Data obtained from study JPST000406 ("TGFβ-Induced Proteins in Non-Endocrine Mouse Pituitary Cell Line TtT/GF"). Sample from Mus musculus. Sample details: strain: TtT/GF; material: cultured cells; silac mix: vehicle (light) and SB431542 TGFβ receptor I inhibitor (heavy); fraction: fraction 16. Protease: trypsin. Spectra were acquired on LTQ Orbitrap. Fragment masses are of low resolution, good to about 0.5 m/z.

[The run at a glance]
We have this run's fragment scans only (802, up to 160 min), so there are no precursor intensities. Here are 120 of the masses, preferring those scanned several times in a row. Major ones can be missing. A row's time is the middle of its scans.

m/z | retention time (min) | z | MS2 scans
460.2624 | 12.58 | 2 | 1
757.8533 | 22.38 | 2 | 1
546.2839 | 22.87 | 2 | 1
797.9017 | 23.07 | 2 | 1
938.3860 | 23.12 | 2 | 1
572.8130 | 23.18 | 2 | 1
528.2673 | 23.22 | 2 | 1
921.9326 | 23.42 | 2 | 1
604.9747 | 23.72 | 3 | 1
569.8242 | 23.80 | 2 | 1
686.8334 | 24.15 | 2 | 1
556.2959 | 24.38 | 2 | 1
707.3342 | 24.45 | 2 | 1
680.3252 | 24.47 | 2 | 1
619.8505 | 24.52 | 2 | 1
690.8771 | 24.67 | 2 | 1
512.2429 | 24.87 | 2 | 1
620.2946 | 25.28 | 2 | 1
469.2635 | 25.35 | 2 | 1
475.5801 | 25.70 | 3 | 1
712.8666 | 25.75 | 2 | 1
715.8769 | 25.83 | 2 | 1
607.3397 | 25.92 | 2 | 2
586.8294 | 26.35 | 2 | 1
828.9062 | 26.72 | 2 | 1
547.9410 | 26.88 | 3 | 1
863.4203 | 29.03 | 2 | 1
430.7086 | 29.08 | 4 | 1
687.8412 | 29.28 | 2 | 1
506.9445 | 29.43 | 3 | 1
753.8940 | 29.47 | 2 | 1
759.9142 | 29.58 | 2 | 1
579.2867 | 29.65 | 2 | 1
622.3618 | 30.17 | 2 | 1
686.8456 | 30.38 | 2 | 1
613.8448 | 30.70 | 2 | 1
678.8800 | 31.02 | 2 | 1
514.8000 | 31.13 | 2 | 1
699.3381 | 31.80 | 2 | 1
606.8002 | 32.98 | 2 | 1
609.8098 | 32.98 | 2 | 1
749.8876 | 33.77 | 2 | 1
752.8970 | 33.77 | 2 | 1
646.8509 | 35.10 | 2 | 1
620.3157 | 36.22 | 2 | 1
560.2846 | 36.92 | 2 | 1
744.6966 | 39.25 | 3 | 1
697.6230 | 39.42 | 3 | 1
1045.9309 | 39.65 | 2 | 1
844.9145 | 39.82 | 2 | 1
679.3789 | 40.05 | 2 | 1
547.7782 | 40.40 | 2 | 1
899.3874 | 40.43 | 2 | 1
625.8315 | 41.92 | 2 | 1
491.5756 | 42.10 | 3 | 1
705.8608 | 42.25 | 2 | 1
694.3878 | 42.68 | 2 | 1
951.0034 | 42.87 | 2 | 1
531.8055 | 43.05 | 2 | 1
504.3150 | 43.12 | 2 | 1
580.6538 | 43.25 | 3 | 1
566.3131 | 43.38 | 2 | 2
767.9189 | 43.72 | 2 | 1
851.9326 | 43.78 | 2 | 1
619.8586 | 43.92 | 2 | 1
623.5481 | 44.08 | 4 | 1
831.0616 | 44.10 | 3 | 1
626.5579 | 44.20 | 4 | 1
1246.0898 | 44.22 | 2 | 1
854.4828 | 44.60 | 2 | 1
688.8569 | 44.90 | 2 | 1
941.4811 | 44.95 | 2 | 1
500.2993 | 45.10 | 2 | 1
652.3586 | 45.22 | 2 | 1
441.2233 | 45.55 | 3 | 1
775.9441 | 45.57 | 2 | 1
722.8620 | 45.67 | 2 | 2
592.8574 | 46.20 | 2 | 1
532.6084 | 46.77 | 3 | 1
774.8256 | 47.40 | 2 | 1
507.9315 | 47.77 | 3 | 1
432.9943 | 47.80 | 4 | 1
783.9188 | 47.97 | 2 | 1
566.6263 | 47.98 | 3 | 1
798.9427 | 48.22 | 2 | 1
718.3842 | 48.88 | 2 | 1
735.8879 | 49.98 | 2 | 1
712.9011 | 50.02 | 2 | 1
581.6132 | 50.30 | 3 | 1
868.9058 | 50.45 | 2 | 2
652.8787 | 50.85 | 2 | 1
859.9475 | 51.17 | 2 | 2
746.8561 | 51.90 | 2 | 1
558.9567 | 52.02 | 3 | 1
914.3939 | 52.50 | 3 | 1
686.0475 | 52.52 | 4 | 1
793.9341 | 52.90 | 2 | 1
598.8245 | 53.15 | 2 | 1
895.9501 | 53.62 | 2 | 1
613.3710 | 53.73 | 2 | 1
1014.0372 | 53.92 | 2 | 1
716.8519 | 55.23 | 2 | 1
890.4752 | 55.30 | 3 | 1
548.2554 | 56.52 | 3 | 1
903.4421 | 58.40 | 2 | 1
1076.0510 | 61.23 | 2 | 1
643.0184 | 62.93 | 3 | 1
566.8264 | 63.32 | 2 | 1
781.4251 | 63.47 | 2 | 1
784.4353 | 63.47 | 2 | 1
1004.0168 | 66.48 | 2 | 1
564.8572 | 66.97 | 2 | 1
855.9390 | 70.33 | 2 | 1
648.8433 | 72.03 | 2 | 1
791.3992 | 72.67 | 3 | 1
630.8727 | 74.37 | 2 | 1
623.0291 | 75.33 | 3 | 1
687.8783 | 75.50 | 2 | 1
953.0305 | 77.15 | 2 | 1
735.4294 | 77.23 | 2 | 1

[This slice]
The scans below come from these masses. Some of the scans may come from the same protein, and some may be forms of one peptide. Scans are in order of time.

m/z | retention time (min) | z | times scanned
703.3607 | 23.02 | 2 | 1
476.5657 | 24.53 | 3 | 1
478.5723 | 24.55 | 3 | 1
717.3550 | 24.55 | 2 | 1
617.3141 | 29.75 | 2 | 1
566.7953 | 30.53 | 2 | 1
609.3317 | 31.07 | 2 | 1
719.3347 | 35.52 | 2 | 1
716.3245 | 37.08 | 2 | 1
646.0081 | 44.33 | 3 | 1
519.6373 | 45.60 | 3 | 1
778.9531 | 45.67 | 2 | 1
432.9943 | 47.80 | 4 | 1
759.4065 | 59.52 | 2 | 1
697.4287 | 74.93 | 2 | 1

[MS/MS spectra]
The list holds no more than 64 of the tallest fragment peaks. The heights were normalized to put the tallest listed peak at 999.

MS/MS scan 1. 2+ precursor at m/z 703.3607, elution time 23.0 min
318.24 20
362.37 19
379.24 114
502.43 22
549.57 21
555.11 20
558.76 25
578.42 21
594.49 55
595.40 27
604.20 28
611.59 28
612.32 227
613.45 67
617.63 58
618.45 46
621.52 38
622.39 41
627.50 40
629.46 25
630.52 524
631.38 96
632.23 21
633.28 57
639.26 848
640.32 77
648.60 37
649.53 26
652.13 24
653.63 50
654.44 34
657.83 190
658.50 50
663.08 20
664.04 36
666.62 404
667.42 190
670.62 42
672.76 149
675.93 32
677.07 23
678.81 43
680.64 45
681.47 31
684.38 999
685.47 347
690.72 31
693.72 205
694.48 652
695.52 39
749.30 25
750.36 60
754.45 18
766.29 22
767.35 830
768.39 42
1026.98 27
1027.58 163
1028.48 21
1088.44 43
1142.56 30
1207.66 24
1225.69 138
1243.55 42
Proposed sequence: R(+6)TDLC(cam)DHALHR(+6) [secure]
From: Protein canopy homolog 2 (Cnpy2, Q9QXT0)
Peak labels:
639.26 → y5
767.35 → b6
694.48 → precursor-H2O^2
1027.58 → y8
1225.69 → b10
379.24 → b3
640.32 → y5 13C
750.36 → b6-NH3
1088.44 → b9
768.39 → b6 13C
1243.55 → y10
1142.56 → y9
749.30 → b6-H2O
1207.66 → b10-H2O
502.43 → y4
1028.48 → y8 13C
318.24 → y2
754.45 → y6

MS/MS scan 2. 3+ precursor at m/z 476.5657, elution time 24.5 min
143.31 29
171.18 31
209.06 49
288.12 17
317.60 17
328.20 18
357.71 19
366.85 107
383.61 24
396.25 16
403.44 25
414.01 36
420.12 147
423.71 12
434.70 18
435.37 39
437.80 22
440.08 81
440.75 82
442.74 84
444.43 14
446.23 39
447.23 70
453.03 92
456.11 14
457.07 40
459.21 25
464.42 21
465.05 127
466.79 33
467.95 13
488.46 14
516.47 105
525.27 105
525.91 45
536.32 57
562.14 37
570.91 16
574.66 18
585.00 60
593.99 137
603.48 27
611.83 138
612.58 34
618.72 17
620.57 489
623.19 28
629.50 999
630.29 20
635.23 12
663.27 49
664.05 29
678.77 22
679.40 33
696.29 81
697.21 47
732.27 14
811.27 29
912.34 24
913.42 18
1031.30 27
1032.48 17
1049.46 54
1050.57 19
Proposed sequence: AVAHHTDC(cam)TFIR [secure]
From: 26S proteasome regulatory subunit 8 (Psmc5, P62196)
Peak labels:
629.50 → y10^2
620.57 → y10-H2O^2
420.12 → y10^3
593.99 → y9^2
366.85 → b7^2
516.47 → b5 or y8-H2O^2
525.27 → y8^2
453.03 → y11^3
696.29 → y5
536.32 → y4
1049.46 → y8
697.21 → y5 13C
435.37 → y3
171.18 → b2
811.27 → y6
912.34 → y7
678.77 → y11^2
437.80 → b8-H2O^2
1050.57 → y8 13C

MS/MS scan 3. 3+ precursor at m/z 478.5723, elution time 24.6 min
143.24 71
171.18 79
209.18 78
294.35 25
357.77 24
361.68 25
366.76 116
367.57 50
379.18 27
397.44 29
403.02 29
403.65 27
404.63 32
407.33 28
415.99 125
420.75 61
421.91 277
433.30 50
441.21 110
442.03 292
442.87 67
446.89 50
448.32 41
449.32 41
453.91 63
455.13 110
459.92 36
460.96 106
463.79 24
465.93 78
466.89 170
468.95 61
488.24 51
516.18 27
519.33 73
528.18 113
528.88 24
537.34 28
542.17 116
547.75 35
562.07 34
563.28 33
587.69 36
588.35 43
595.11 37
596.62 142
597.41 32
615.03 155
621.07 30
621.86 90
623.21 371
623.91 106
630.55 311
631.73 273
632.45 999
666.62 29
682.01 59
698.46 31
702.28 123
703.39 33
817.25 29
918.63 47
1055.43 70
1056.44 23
Relative to scan 2, this peptide measures about 6.02 Da heavier. The peaks in common include scan 2's b2 and b7^2. Moved by the same mass: scan 2's y3 to 441.21, y4 to 542.17, y5 to 702.28, y6 to 817.25, y8 to 1055.43.
Proposed sequence: AVAHHTDC(cam)TFIR(+6) [secure]
From: 26S proteasome regulatory subunit 8 (Psmc5, P62196)
Peak labels:
632.45 → y10^2
623.21 → y10-H2O^2
421.91 → y10^3
596.62 → y9^2
702.28 → y5
366.76 → b7^2
542.17 → y4
528.18 → y8^2
441.21 → y3
455.13 → y11^3
171.18 → b2
1055.43 → y8
682.01 → y11^2
703.39 → y5 13C
817.25 → y6
516.18 → b5
379.18 → b4
1056.44 → y8 13C

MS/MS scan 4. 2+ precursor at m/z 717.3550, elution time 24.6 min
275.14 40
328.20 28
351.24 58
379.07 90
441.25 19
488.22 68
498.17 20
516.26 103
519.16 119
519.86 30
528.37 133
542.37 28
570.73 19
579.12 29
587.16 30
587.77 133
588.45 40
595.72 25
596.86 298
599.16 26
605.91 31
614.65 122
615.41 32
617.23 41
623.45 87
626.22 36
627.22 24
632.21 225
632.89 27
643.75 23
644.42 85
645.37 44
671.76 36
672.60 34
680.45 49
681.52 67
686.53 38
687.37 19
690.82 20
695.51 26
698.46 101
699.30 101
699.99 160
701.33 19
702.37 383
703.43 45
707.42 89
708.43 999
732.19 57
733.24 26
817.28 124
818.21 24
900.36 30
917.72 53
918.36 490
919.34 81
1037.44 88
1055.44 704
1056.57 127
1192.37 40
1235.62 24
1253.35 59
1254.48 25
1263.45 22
The same neutral mass as scan 3, in a different charge state and at about the same time. The peaks in common include scan 3's y3, y4, y5, y6, y8, y8^2, y9^2 and y10^2.
Proposed sequence: AVAHHTDC(cam)TFIR(+6) [secure]
From: 26S proteasome regulatory subunit 8 (Psmc5, P62196)
Peak labels:
708.43 → precursor-H2O^2
1055.44 → y8
918.36 → y7
702.37 → y5
596.86 → y9^2
632.21 → y10^2
528.37 → y8^2
587.77 → y9-H2O^2
1056.57 → y8 13C
817.28 → y6
519.16 → y8-H2O^2
516.26 → b5
379.07 → b4
1037.44 → y8-H2O
623.45 → y10-H2O^2
919.34 → y7 13C
488.22 → a5
1253.35 → b11
351.24 → a4
732.19 → b7
703.43 → y5 13C
617.23 → b6
1192.37 → y9
900.36 → y7-H2O
542.37 → y4
733.24 → b7 13C
599.16 → b6-H2O
1254.48 → b11 13C
1235.62 → b11-H2O
818.21 → y6 13C
1263.45 → y10
498.17 → b5-H2O
441.25 → y3

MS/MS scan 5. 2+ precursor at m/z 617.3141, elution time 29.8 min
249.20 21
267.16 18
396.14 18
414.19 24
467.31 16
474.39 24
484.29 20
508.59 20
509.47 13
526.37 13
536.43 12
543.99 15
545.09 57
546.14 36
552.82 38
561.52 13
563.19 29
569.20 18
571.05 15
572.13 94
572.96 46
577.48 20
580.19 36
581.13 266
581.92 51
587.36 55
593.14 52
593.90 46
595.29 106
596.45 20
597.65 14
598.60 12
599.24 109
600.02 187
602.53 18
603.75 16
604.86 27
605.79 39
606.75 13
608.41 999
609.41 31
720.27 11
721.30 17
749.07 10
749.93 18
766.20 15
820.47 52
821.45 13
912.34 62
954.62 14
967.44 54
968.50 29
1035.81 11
Proposed sequence: EHFAQFGHVR(+6) [secure]
From: SRA stem-loop-interacting RNA-binding protein, mitochondrial (Slirp, Q9D8T7)
Peak labels:
608.41 → precursor-H2O^2
595.29 → b5-H2O
967.44 → y8
820.47 → y7
552.82 → y9^2
968.50 → y8 13C
414.19 → b3
474.39 → y4
249.20 → b2-H2O
484.29 → y8^2
596.45 → b5-H2O 13C
821.45 → y7 13C

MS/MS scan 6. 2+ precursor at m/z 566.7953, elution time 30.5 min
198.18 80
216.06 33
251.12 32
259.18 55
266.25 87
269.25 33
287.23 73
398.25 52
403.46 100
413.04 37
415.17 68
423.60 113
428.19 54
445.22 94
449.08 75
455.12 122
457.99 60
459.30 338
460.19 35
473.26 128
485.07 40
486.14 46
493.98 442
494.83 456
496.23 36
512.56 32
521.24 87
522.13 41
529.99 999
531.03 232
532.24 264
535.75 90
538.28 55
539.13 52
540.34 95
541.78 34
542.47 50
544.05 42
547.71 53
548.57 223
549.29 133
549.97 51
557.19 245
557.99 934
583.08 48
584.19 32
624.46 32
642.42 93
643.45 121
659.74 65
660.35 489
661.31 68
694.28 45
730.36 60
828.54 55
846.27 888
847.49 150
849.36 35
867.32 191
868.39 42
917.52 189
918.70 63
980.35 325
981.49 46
Proposed sequence: GSAAWQEHLK(+6) [secure]
From: Bifunctional glutamate/proline--tRNA ligase (Eprs1, Q8CGC7)
Peak labels:
557.99 → precursor-H2O^2
846.27 → y6
660.35 → y5
494.83 → y8^2
459.30 → y7^2
980.35 → b9
532.24 → y4
867.32 → b8
917.52 → y7
473.26 → b5
455.12 → b5-H2O
643.45 → y5-NH3
423.60 → y6^2
403.46 → y3
445.22 → a5
642.42 → y5-H2O
266.25 → y2
198.18 → b3-H2O
287.23 → b4
661.31 → y5 13C
918.70 → y7 13C
730.36 → b7
259.18 → a4
538.28 → y9^2
828.54 → y6-H2O
981.49 → b9 13C
868.39 → b8 13C
849.36 → b8-H2O
216.06 → b3

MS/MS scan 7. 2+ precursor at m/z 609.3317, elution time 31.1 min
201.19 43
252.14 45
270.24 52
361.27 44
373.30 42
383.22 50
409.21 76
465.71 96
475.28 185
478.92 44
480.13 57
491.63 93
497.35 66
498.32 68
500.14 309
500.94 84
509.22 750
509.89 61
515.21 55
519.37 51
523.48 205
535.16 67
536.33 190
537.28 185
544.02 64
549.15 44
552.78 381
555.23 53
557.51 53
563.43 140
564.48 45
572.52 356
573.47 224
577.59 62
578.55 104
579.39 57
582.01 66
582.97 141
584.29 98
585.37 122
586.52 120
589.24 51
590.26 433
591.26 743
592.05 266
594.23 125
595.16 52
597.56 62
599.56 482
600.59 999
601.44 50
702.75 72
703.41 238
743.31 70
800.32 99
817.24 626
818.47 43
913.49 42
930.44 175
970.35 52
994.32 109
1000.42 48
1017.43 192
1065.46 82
Proposed sequence: LSSLNLDNHAK(+6) [secure]
From: Small ribosomal subunit protein mS35 (Mrps35, Q8BJZ4)
Peak labels:
600.59 → precursor-H2O^2
509.22 → y9^2
817.24 → y7
590.26 → y5
552.78 → y10^2
703.41 → y6
1017.43 → y9
475.28 → y4
930.44 → y8
994.32 → b9
800.32 → y7-NH3
465.71 → y8^2
1065.46 → b10
409.21 → y7^2
743.31 → b7
497.35 → b5-H2O
515.21 → b5
270.24 → b3-H2O
383.22 → b4-H2O
1000.42 → y9-NH3
361.27 → y3
201.19 → b2
373.30 → a4
913.49 → y8-NH3

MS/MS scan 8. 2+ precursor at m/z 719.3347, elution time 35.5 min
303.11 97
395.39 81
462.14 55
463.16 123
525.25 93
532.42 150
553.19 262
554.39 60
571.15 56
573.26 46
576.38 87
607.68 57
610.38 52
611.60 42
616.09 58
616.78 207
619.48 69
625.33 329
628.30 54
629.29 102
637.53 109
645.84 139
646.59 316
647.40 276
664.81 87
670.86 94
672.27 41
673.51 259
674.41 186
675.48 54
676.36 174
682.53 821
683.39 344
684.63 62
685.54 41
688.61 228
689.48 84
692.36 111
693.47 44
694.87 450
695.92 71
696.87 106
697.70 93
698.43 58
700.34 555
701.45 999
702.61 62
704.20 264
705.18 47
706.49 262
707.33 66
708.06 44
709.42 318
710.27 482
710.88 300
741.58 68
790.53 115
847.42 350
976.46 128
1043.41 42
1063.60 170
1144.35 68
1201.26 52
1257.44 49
Proposed sequence: GMWSEGNGSHTIR(+6) [secure]
From: Staphylococcal nuclease domain-containing protein 1 (Snd1, Q78PY7)
Peak labels:
710.27 → precursor-H2O^2
847.42 → y8
625.33 → y11^2
676.36 → y6
1063.60 → y10
532.42 → y4 or y10^2
976.46 → y9
790.53 → y7
629.29 → b12^2
395.39 → y3
619.48 → y5
1144.35 → b11
462.14 → b4
1257.44 → b12
573.26 → b5-H2O
1043.41 → b10

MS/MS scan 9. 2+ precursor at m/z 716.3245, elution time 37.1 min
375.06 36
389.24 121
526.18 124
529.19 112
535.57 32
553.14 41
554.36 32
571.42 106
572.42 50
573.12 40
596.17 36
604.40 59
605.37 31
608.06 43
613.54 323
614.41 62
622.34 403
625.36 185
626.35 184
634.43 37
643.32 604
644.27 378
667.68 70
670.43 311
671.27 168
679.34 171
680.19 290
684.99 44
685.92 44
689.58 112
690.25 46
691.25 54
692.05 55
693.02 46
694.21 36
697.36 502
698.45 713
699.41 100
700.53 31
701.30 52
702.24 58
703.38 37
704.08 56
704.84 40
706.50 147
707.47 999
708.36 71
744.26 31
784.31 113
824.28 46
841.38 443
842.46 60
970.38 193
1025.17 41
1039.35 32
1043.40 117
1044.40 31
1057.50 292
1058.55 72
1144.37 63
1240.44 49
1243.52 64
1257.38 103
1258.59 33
Against scan 8, the neutral mass is about 6.02 Da lighter. Recurring here: that scan's b10, b11 and b12. Moved by the same mass: scan 8's y3 to 389.24, y5 to 613.54, y6 to 670.43, y7 to 784.31, y8 to 841.38.
Proposed sequence: GMWSEGNGSHTIR [secure]
From: Staphylococcal nuclease domain-containing protein 1 (Snd1, Q78PY7)
Peak labels:
707.47 → precursor-H2O^2
841.38 → y8
622.34 → y11^2
613.54 → y5
670.43 → y6
1057.50 → y10
970.38 → y9
671.27 → y6 13C
526.18 → y4
389.24 → y3
1043.40 → b10
784.31 → y7
529.19 → y10^2
1257.38 → b12
1058.55 → y10 13C
1243.52 → y11
1144.37 → b11
614.41 → y5 13C
842.46 → y8 13C
1240.44 → b12-NH3
824.28 → y8-NH3
573.12 → b5-H2O
375.06 → b3
1044.40 → b10 13C
744.26 → b7-H2O

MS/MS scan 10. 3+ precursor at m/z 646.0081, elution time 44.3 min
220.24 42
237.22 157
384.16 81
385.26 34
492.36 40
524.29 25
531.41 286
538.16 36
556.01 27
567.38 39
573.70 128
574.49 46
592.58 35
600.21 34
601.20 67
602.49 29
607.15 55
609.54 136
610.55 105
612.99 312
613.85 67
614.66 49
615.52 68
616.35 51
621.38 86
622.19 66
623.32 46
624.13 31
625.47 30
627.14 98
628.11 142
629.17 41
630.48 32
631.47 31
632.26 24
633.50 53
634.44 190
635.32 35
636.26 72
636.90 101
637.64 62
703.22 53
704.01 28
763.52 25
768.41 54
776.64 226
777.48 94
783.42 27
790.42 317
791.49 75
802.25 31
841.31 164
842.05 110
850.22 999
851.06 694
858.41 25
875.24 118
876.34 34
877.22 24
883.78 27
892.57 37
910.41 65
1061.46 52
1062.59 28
Proposed sequence: VHFFTQDHK(+6)PSNPLEK(+6) [secure]
From: Protein phosphatase 1A (Ppm1a, P49443)
Peak labels:
850.22 → y14^2
790.42 → y7
612.99 → y15^3
531.41 → y9^2 or b4
237.22 → b2
573.70 → b9^2
875.24 → b7
384.16 → b3
791.49 → y7 13C
1061.46 → y9
492.36 → y4
892.57 → b15^2
876.34 → b7 13C
1062.59 → y9 13C

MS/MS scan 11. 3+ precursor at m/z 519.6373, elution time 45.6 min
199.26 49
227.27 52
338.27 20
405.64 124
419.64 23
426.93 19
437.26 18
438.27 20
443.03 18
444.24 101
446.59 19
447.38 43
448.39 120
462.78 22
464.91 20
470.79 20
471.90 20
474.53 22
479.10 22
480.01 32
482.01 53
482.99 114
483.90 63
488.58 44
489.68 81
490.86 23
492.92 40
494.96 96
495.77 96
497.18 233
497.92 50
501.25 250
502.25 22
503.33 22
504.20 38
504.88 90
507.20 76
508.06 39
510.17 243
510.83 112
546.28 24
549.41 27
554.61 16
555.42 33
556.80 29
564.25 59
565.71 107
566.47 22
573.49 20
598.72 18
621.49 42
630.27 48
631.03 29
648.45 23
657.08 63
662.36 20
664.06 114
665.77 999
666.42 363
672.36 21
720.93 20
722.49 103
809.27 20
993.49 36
Proposed sequence: LLAEHPPHLTPGIR(+6) [secure]
From: Phosphoserine phosphatase (Psph, Q99LS3)
Peak labels:
665.77 → y12^2
497.18 → y9^2
448.39 → y4
565.71 → y10^2
722.49 → y13^2
504.88 → b9^2
564.25 → b5
227.27 → b2
199.26 → a2
555.42 → b10^2
549.41 → y5

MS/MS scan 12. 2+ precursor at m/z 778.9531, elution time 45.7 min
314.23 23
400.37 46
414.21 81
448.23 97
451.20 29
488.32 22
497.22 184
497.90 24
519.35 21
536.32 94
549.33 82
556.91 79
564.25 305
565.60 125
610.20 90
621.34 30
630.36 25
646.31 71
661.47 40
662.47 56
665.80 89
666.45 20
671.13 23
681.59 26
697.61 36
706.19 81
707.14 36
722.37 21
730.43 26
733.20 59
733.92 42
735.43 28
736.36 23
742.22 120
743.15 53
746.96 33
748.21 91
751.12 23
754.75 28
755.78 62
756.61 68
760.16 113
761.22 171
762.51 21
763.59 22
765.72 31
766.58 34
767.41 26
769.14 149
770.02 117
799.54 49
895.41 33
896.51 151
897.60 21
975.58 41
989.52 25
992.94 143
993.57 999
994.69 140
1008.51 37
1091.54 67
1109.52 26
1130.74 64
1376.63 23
The same neutral mass as scan 11, in a different charge state and at about the same time. Recurring here: that scan's b5, y4, y5, y9^2, y12^2 and y13^2.
Proposed sequence: LLAEHPPHLTPGIR(+6) [secure]
From: Phosphoserine phosphatase (Psph, Q99LS3)
Peak labels:
993.57 → y9
564.25 → b5
497.22 → y9^2
896.51 → y8
994.69 → y9 13C
448.23 → y4
536.32 → a5
665.80 → y12^2
549.33 → y5
1091.54 → b10-H2O
1130.74 → y10
662.47 → y6
799.54 → y7
400.37 → y7^2
975.58 → y9-H2O
661.47 → b6
1008.51 → b9
895.41 → b8
1109.52 → b10
730.43 → a7
630.36 → y11^2
1376.63 → b13
722.37 → y13^2
897.60 → y8 13C

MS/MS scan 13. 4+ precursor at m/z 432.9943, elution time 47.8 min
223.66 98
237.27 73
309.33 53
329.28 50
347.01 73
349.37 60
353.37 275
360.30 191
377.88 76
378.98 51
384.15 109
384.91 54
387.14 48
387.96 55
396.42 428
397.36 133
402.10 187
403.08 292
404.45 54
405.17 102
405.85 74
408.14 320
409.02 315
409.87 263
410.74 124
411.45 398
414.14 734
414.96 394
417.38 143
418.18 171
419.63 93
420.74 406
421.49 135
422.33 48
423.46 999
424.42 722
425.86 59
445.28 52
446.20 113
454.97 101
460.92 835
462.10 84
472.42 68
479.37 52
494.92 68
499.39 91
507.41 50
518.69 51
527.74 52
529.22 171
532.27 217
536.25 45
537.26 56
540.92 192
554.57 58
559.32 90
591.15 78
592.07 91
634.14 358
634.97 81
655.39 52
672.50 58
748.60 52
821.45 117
Proposed sequence: K(+6)VDIPLHVPYDHQR(+6) [secure]
From: Platelet-derived growth factor receptor beta (Pdgfrb, P05622)
Peak labels:
423.46 → y10^3
460.92 → y7^2
396.42 → b7-H2O^2
411.45 → y6^2
353.37 → y8^3
529.22 → y8^2
821.45 → y6
446.20 → y3
405.17 → b7^2
454.97 → b8^2
223.66 → y3^2
499.39 → y12^3
559.32 → b5
349.37 → b3
672.50 → b6
309.33 → y2
445.28 → b4-NH3
655.39 → b6-NH3
748.60 → y12^2

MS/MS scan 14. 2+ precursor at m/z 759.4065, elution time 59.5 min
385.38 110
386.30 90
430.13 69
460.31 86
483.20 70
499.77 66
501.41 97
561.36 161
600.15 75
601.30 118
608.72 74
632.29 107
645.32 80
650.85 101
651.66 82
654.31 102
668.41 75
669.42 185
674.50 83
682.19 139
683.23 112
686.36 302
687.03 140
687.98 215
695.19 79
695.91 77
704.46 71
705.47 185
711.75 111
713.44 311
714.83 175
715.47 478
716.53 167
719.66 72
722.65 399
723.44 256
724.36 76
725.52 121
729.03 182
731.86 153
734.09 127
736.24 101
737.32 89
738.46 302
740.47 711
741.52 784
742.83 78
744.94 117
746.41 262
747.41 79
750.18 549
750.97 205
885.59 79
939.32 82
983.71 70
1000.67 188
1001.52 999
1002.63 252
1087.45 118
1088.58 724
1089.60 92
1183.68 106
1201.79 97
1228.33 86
Proposed sequence: AGGMLSPETLTGIHK(+6) [secure]
From: Interferon gamma inducible protein 47 (Ifi47, Q99M59)
Peak labels:
1001.52 → y9
1088.58 → y10
750.18 → precursor-H2O^2
1002.63 → y9 13C
561.36 → y5
601.30 → y11^2
1183.68 → y11-H2O
1201.79 → y11
501.41 → y9^2
1089.60 → y10 13C
460.31 → y4
674.50 → y6
939.32 → b10-H2O
983.71 → y9-H2O
430.13 → b5

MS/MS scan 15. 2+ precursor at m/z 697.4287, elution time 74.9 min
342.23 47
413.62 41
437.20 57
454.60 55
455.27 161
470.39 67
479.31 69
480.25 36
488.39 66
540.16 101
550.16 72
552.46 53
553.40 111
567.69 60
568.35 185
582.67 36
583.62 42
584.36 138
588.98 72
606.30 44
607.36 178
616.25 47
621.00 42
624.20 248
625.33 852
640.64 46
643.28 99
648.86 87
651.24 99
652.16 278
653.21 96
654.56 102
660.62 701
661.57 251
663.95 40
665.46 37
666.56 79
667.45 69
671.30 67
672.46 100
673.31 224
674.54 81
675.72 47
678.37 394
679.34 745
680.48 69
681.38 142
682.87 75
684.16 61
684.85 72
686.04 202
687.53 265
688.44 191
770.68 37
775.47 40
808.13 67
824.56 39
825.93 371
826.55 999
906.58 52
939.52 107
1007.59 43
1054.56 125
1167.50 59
Proposed sequence: LLLDIPLQTPHK(+6) [secure]
From: E3 SUMO-protein ligase RanBP2 (Ranbp2, Q9ERU9)
Peak labels:
826.55 → y7
568.35 → b5
455.27 → b4
584.36 → y10^2
1054.56 → y9
939.52 → y8
488.39 → y4
437.20 → b4-H2O
906.58 → b8
616.25 → y5
1007.59 → b9
665.46 → b6

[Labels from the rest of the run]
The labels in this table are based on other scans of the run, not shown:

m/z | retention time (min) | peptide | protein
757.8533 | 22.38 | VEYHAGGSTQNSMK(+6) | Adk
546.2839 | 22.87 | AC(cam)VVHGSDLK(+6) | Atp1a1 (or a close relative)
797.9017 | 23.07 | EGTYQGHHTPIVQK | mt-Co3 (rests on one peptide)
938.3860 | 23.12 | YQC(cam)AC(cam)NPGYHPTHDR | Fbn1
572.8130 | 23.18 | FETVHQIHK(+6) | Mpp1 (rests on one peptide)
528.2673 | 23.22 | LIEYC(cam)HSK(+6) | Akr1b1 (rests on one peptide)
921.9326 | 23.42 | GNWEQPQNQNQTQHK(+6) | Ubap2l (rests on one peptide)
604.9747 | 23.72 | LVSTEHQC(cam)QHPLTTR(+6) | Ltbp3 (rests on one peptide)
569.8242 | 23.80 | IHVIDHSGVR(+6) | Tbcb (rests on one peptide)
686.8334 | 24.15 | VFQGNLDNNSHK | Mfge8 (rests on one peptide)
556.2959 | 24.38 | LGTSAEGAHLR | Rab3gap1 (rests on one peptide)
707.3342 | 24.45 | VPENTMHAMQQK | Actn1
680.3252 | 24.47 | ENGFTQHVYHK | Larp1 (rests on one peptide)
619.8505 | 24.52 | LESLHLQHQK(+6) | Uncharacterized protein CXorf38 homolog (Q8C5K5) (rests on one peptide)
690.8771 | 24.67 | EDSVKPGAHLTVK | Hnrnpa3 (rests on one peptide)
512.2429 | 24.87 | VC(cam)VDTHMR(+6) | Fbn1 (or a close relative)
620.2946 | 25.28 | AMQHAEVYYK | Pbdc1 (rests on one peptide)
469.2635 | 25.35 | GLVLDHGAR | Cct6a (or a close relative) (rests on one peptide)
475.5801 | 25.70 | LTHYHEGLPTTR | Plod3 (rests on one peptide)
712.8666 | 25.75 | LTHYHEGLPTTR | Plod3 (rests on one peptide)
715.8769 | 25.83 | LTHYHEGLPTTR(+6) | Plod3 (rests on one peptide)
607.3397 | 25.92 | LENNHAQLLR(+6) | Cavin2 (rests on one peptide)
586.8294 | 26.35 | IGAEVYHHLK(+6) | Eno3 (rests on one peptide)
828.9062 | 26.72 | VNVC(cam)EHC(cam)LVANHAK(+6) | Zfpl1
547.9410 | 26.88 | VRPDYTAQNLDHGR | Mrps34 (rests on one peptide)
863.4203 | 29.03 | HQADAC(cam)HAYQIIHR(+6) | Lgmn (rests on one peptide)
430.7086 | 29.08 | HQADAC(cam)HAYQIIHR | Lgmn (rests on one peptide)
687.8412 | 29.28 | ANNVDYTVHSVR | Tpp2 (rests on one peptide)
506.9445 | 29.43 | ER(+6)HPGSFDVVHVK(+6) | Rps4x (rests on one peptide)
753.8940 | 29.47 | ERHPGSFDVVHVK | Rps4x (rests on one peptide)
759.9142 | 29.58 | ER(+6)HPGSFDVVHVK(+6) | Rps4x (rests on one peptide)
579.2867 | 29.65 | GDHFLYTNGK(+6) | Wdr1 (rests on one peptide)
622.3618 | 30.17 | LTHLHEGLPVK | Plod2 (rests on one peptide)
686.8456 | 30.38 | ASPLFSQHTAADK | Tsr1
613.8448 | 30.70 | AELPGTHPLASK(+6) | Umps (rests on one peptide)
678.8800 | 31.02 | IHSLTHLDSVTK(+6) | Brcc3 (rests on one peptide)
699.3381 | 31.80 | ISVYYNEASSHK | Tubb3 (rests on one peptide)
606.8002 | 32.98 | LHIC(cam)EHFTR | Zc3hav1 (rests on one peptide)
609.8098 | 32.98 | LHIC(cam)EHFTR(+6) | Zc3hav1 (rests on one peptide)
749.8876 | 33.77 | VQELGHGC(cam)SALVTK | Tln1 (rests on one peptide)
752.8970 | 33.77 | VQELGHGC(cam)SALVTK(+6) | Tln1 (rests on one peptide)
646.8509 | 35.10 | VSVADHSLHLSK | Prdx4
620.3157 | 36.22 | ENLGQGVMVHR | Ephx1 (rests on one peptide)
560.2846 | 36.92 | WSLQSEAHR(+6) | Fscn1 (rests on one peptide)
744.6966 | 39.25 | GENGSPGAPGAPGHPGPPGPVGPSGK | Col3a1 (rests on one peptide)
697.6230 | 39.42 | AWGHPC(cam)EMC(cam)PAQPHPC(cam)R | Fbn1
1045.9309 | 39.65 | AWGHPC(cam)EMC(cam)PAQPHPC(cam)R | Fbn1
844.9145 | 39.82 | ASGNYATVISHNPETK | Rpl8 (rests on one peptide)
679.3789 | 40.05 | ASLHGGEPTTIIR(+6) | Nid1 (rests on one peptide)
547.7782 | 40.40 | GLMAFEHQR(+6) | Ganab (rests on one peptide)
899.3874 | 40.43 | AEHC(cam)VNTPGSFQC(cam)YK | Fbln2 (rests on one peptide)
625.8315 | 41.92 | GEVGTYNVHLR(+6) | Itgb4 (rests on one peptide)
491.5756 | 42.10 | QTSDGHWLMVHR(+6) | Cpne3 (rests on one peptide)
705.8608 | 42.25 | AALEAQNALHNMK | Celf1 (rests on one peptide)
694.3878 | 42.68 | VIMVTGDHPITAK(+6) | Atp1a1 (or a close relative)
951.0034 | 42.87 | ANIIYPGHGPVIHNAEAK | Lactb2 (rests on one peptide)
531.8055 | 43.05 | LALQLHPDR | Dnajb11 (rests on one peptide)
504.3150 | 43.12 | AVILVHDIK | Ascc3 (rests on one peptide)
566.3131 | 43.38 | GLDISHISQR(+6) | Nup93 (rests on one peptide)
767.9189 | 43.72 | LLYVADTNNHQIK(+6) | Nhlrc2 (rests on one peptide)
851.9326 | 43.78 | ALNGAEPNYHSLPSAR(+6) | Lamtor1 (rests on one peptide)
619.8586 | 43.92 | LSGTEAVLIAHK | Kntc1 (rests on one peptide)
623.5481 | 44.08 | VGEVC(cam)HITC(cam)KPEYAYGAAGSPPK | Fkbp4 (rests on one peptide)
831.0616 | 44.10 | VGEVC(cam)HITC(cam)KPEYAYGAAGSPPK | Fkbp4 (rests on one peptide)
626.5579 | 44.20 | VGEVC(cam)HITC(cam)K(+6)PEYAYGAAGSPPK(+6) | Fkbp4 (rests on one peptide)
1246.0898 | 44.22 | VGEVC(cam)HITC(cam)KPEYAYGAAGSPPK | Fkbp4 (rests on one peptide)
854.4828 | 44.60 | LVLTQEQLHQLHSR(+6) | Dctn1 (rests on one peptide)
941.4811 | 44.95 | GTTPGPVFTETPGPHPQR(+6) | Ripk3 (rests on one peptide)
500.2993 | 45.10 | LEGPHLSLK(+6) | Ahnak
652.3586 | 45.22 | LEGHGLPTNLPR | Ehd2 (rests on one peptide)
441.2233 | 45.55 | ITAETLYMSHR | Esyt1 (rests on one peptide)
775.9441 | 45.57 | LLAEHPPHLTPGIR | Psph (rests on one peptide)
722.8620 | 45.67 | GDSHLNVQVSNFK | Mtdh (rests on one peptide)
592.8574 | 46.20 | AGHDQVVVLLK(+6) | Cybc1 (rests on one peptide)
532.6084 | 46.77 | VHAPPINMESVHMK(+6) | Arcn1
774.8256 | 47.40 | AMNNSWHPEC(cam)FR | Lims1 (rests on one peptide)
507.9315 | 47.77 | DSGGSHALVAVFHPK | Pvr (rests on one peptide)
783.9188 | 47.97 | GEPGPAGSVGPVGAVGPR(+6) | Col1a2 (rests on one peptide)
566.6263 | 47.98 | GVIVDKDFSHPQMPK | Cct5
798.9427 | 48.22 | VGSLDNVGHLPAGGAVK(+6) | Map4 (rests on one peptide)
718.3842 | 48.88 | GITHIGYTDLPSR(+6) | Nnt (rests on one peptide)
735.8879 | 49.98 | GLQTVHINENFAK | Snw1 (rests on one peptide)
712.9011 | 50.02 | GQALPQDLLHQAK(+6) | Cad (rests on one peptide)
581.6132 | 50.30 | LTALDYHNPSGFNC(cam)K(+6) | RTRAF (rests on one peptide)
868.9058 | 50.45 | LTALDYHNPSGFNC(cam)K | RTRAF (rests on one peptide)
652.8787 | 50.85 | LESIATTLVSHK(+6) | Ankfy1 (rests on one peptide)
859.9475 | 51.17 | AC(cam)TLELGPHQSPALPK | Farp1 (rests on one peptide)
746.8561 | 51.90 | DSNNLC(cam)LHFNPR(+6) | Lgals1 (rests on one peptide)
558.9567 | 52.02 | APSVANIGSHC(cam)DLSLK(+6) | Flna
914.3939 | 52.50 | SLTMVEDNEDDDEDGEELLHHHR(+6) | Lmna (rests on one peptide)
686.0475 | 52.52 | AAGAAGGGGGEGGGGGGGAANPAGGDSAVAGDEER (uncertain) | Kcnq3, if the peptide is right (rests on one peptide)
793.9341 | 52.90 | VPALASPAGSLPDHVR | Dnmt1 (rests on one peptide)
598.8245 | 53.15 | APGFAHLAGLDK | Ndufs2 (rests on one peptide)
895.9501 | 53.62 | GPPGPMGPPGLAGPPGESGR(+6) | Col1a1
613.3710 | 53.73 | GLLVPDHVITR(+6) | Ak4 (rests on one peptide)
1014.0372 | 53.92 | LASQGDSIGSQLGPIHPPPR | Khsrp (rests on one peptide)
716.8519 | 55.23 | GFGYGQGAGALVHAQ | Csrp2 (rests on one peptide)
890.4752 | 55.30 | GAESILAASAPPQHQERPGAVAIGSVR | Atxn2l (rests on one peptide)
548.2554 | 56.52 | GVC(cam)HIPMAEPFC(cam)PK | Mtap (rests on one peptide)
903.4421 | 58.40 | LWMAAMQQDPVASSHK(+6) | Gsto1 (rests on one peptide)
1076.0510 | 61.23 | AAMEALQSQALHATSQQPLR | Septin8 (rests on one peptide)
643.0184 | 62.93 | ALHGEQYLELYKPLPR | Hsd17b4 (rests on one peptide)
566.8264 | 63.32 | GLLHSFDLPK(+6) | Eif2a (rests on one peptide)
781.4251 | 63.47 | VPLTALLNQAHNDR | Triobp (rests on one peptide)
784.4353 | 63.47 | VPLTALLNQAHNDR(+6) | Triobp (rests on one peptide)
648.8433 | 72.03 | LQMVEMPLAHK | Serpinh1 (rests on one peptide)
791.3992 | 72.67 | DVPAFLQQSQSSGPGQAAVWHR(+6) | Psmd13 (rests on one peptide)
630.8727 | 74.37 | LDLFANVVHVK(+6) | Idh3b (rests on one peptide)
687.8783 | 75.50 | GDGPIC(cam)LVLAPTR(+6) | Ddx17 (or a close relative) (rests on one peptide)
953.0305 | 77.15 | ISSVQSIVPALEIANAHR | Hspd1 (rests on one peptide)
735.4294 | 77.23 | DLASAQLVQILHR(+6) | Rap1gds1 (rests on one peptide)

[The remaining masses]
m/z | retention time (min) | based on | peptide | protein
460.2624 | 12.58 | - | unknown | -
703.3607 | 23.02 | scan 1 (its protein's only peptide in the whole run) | R(+6)TDLC(cam)DHALHR(+6) | Cnpy2 (rests on one peptide)
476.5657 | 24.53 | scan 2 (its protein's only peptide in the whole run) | AVAHHTDC(cam)TFIR | Psmc5 (rests on one peptide)
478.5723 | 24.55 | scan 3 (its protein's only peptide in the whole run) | AVAHHTDC(cam)TFIR(+6) | Psmc5 (rests on one peptide)
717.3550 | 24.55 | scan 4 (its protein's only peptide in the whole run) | AVAHHTDC(cam)TFIR(+6) | Psmc5 (rests on one peptide)
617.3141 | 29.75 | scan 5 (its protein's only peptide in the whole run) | EHFAQFGHVR(+6) | Slirp (rests on one peptide)
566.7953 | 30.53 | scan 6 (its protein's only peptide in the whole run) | GSAAWQEHLK(+6) | Eprs1 (rests on one peptide)
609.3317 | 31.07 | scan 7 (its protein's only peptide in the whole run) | LSSLNLDNHAK(+6) | Mrps35 (rests on one peptide)
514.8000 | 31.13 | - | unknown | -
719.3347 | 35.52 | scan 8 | GMWSEGNGSHTIR(+6) | Snd1
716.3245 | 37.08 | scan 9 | GMWSEGNGSHTIR | Snd1
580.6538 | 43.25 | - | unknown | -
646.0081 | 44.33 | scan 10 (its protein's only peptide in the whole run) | VHFFTQDHK(+6)PSNPLEK(+6) | Ppm1a (rests on one peptide)
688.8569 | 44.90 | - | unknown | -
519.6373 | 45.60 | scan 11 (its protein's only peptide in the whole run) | LLAEHPPHLTPGIR(+6) | Psph (rests on one peptide)
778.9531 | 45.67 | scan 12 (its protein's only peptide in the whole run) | LLAEHPPHLTPGIR(+6) | Psph (rests on one peptide)
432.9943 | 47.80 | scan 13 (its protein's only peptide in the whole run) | K(+6)VDIPLHVPYDHQR(+6) | Pdgfrb (rests on one peptide)
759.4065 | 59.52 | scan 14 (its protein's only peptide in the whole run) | AGGMLSPETLTGIHK(+6) | Ifi47 (rests on one peptide)
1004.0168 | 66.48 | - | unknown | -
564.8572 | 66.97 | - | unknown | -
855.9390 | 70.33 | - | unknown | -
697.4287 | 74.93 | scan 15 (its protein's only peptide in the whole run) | LLLDIPLQTPHK(+6) | Ranbp2 (rests on one peptide)
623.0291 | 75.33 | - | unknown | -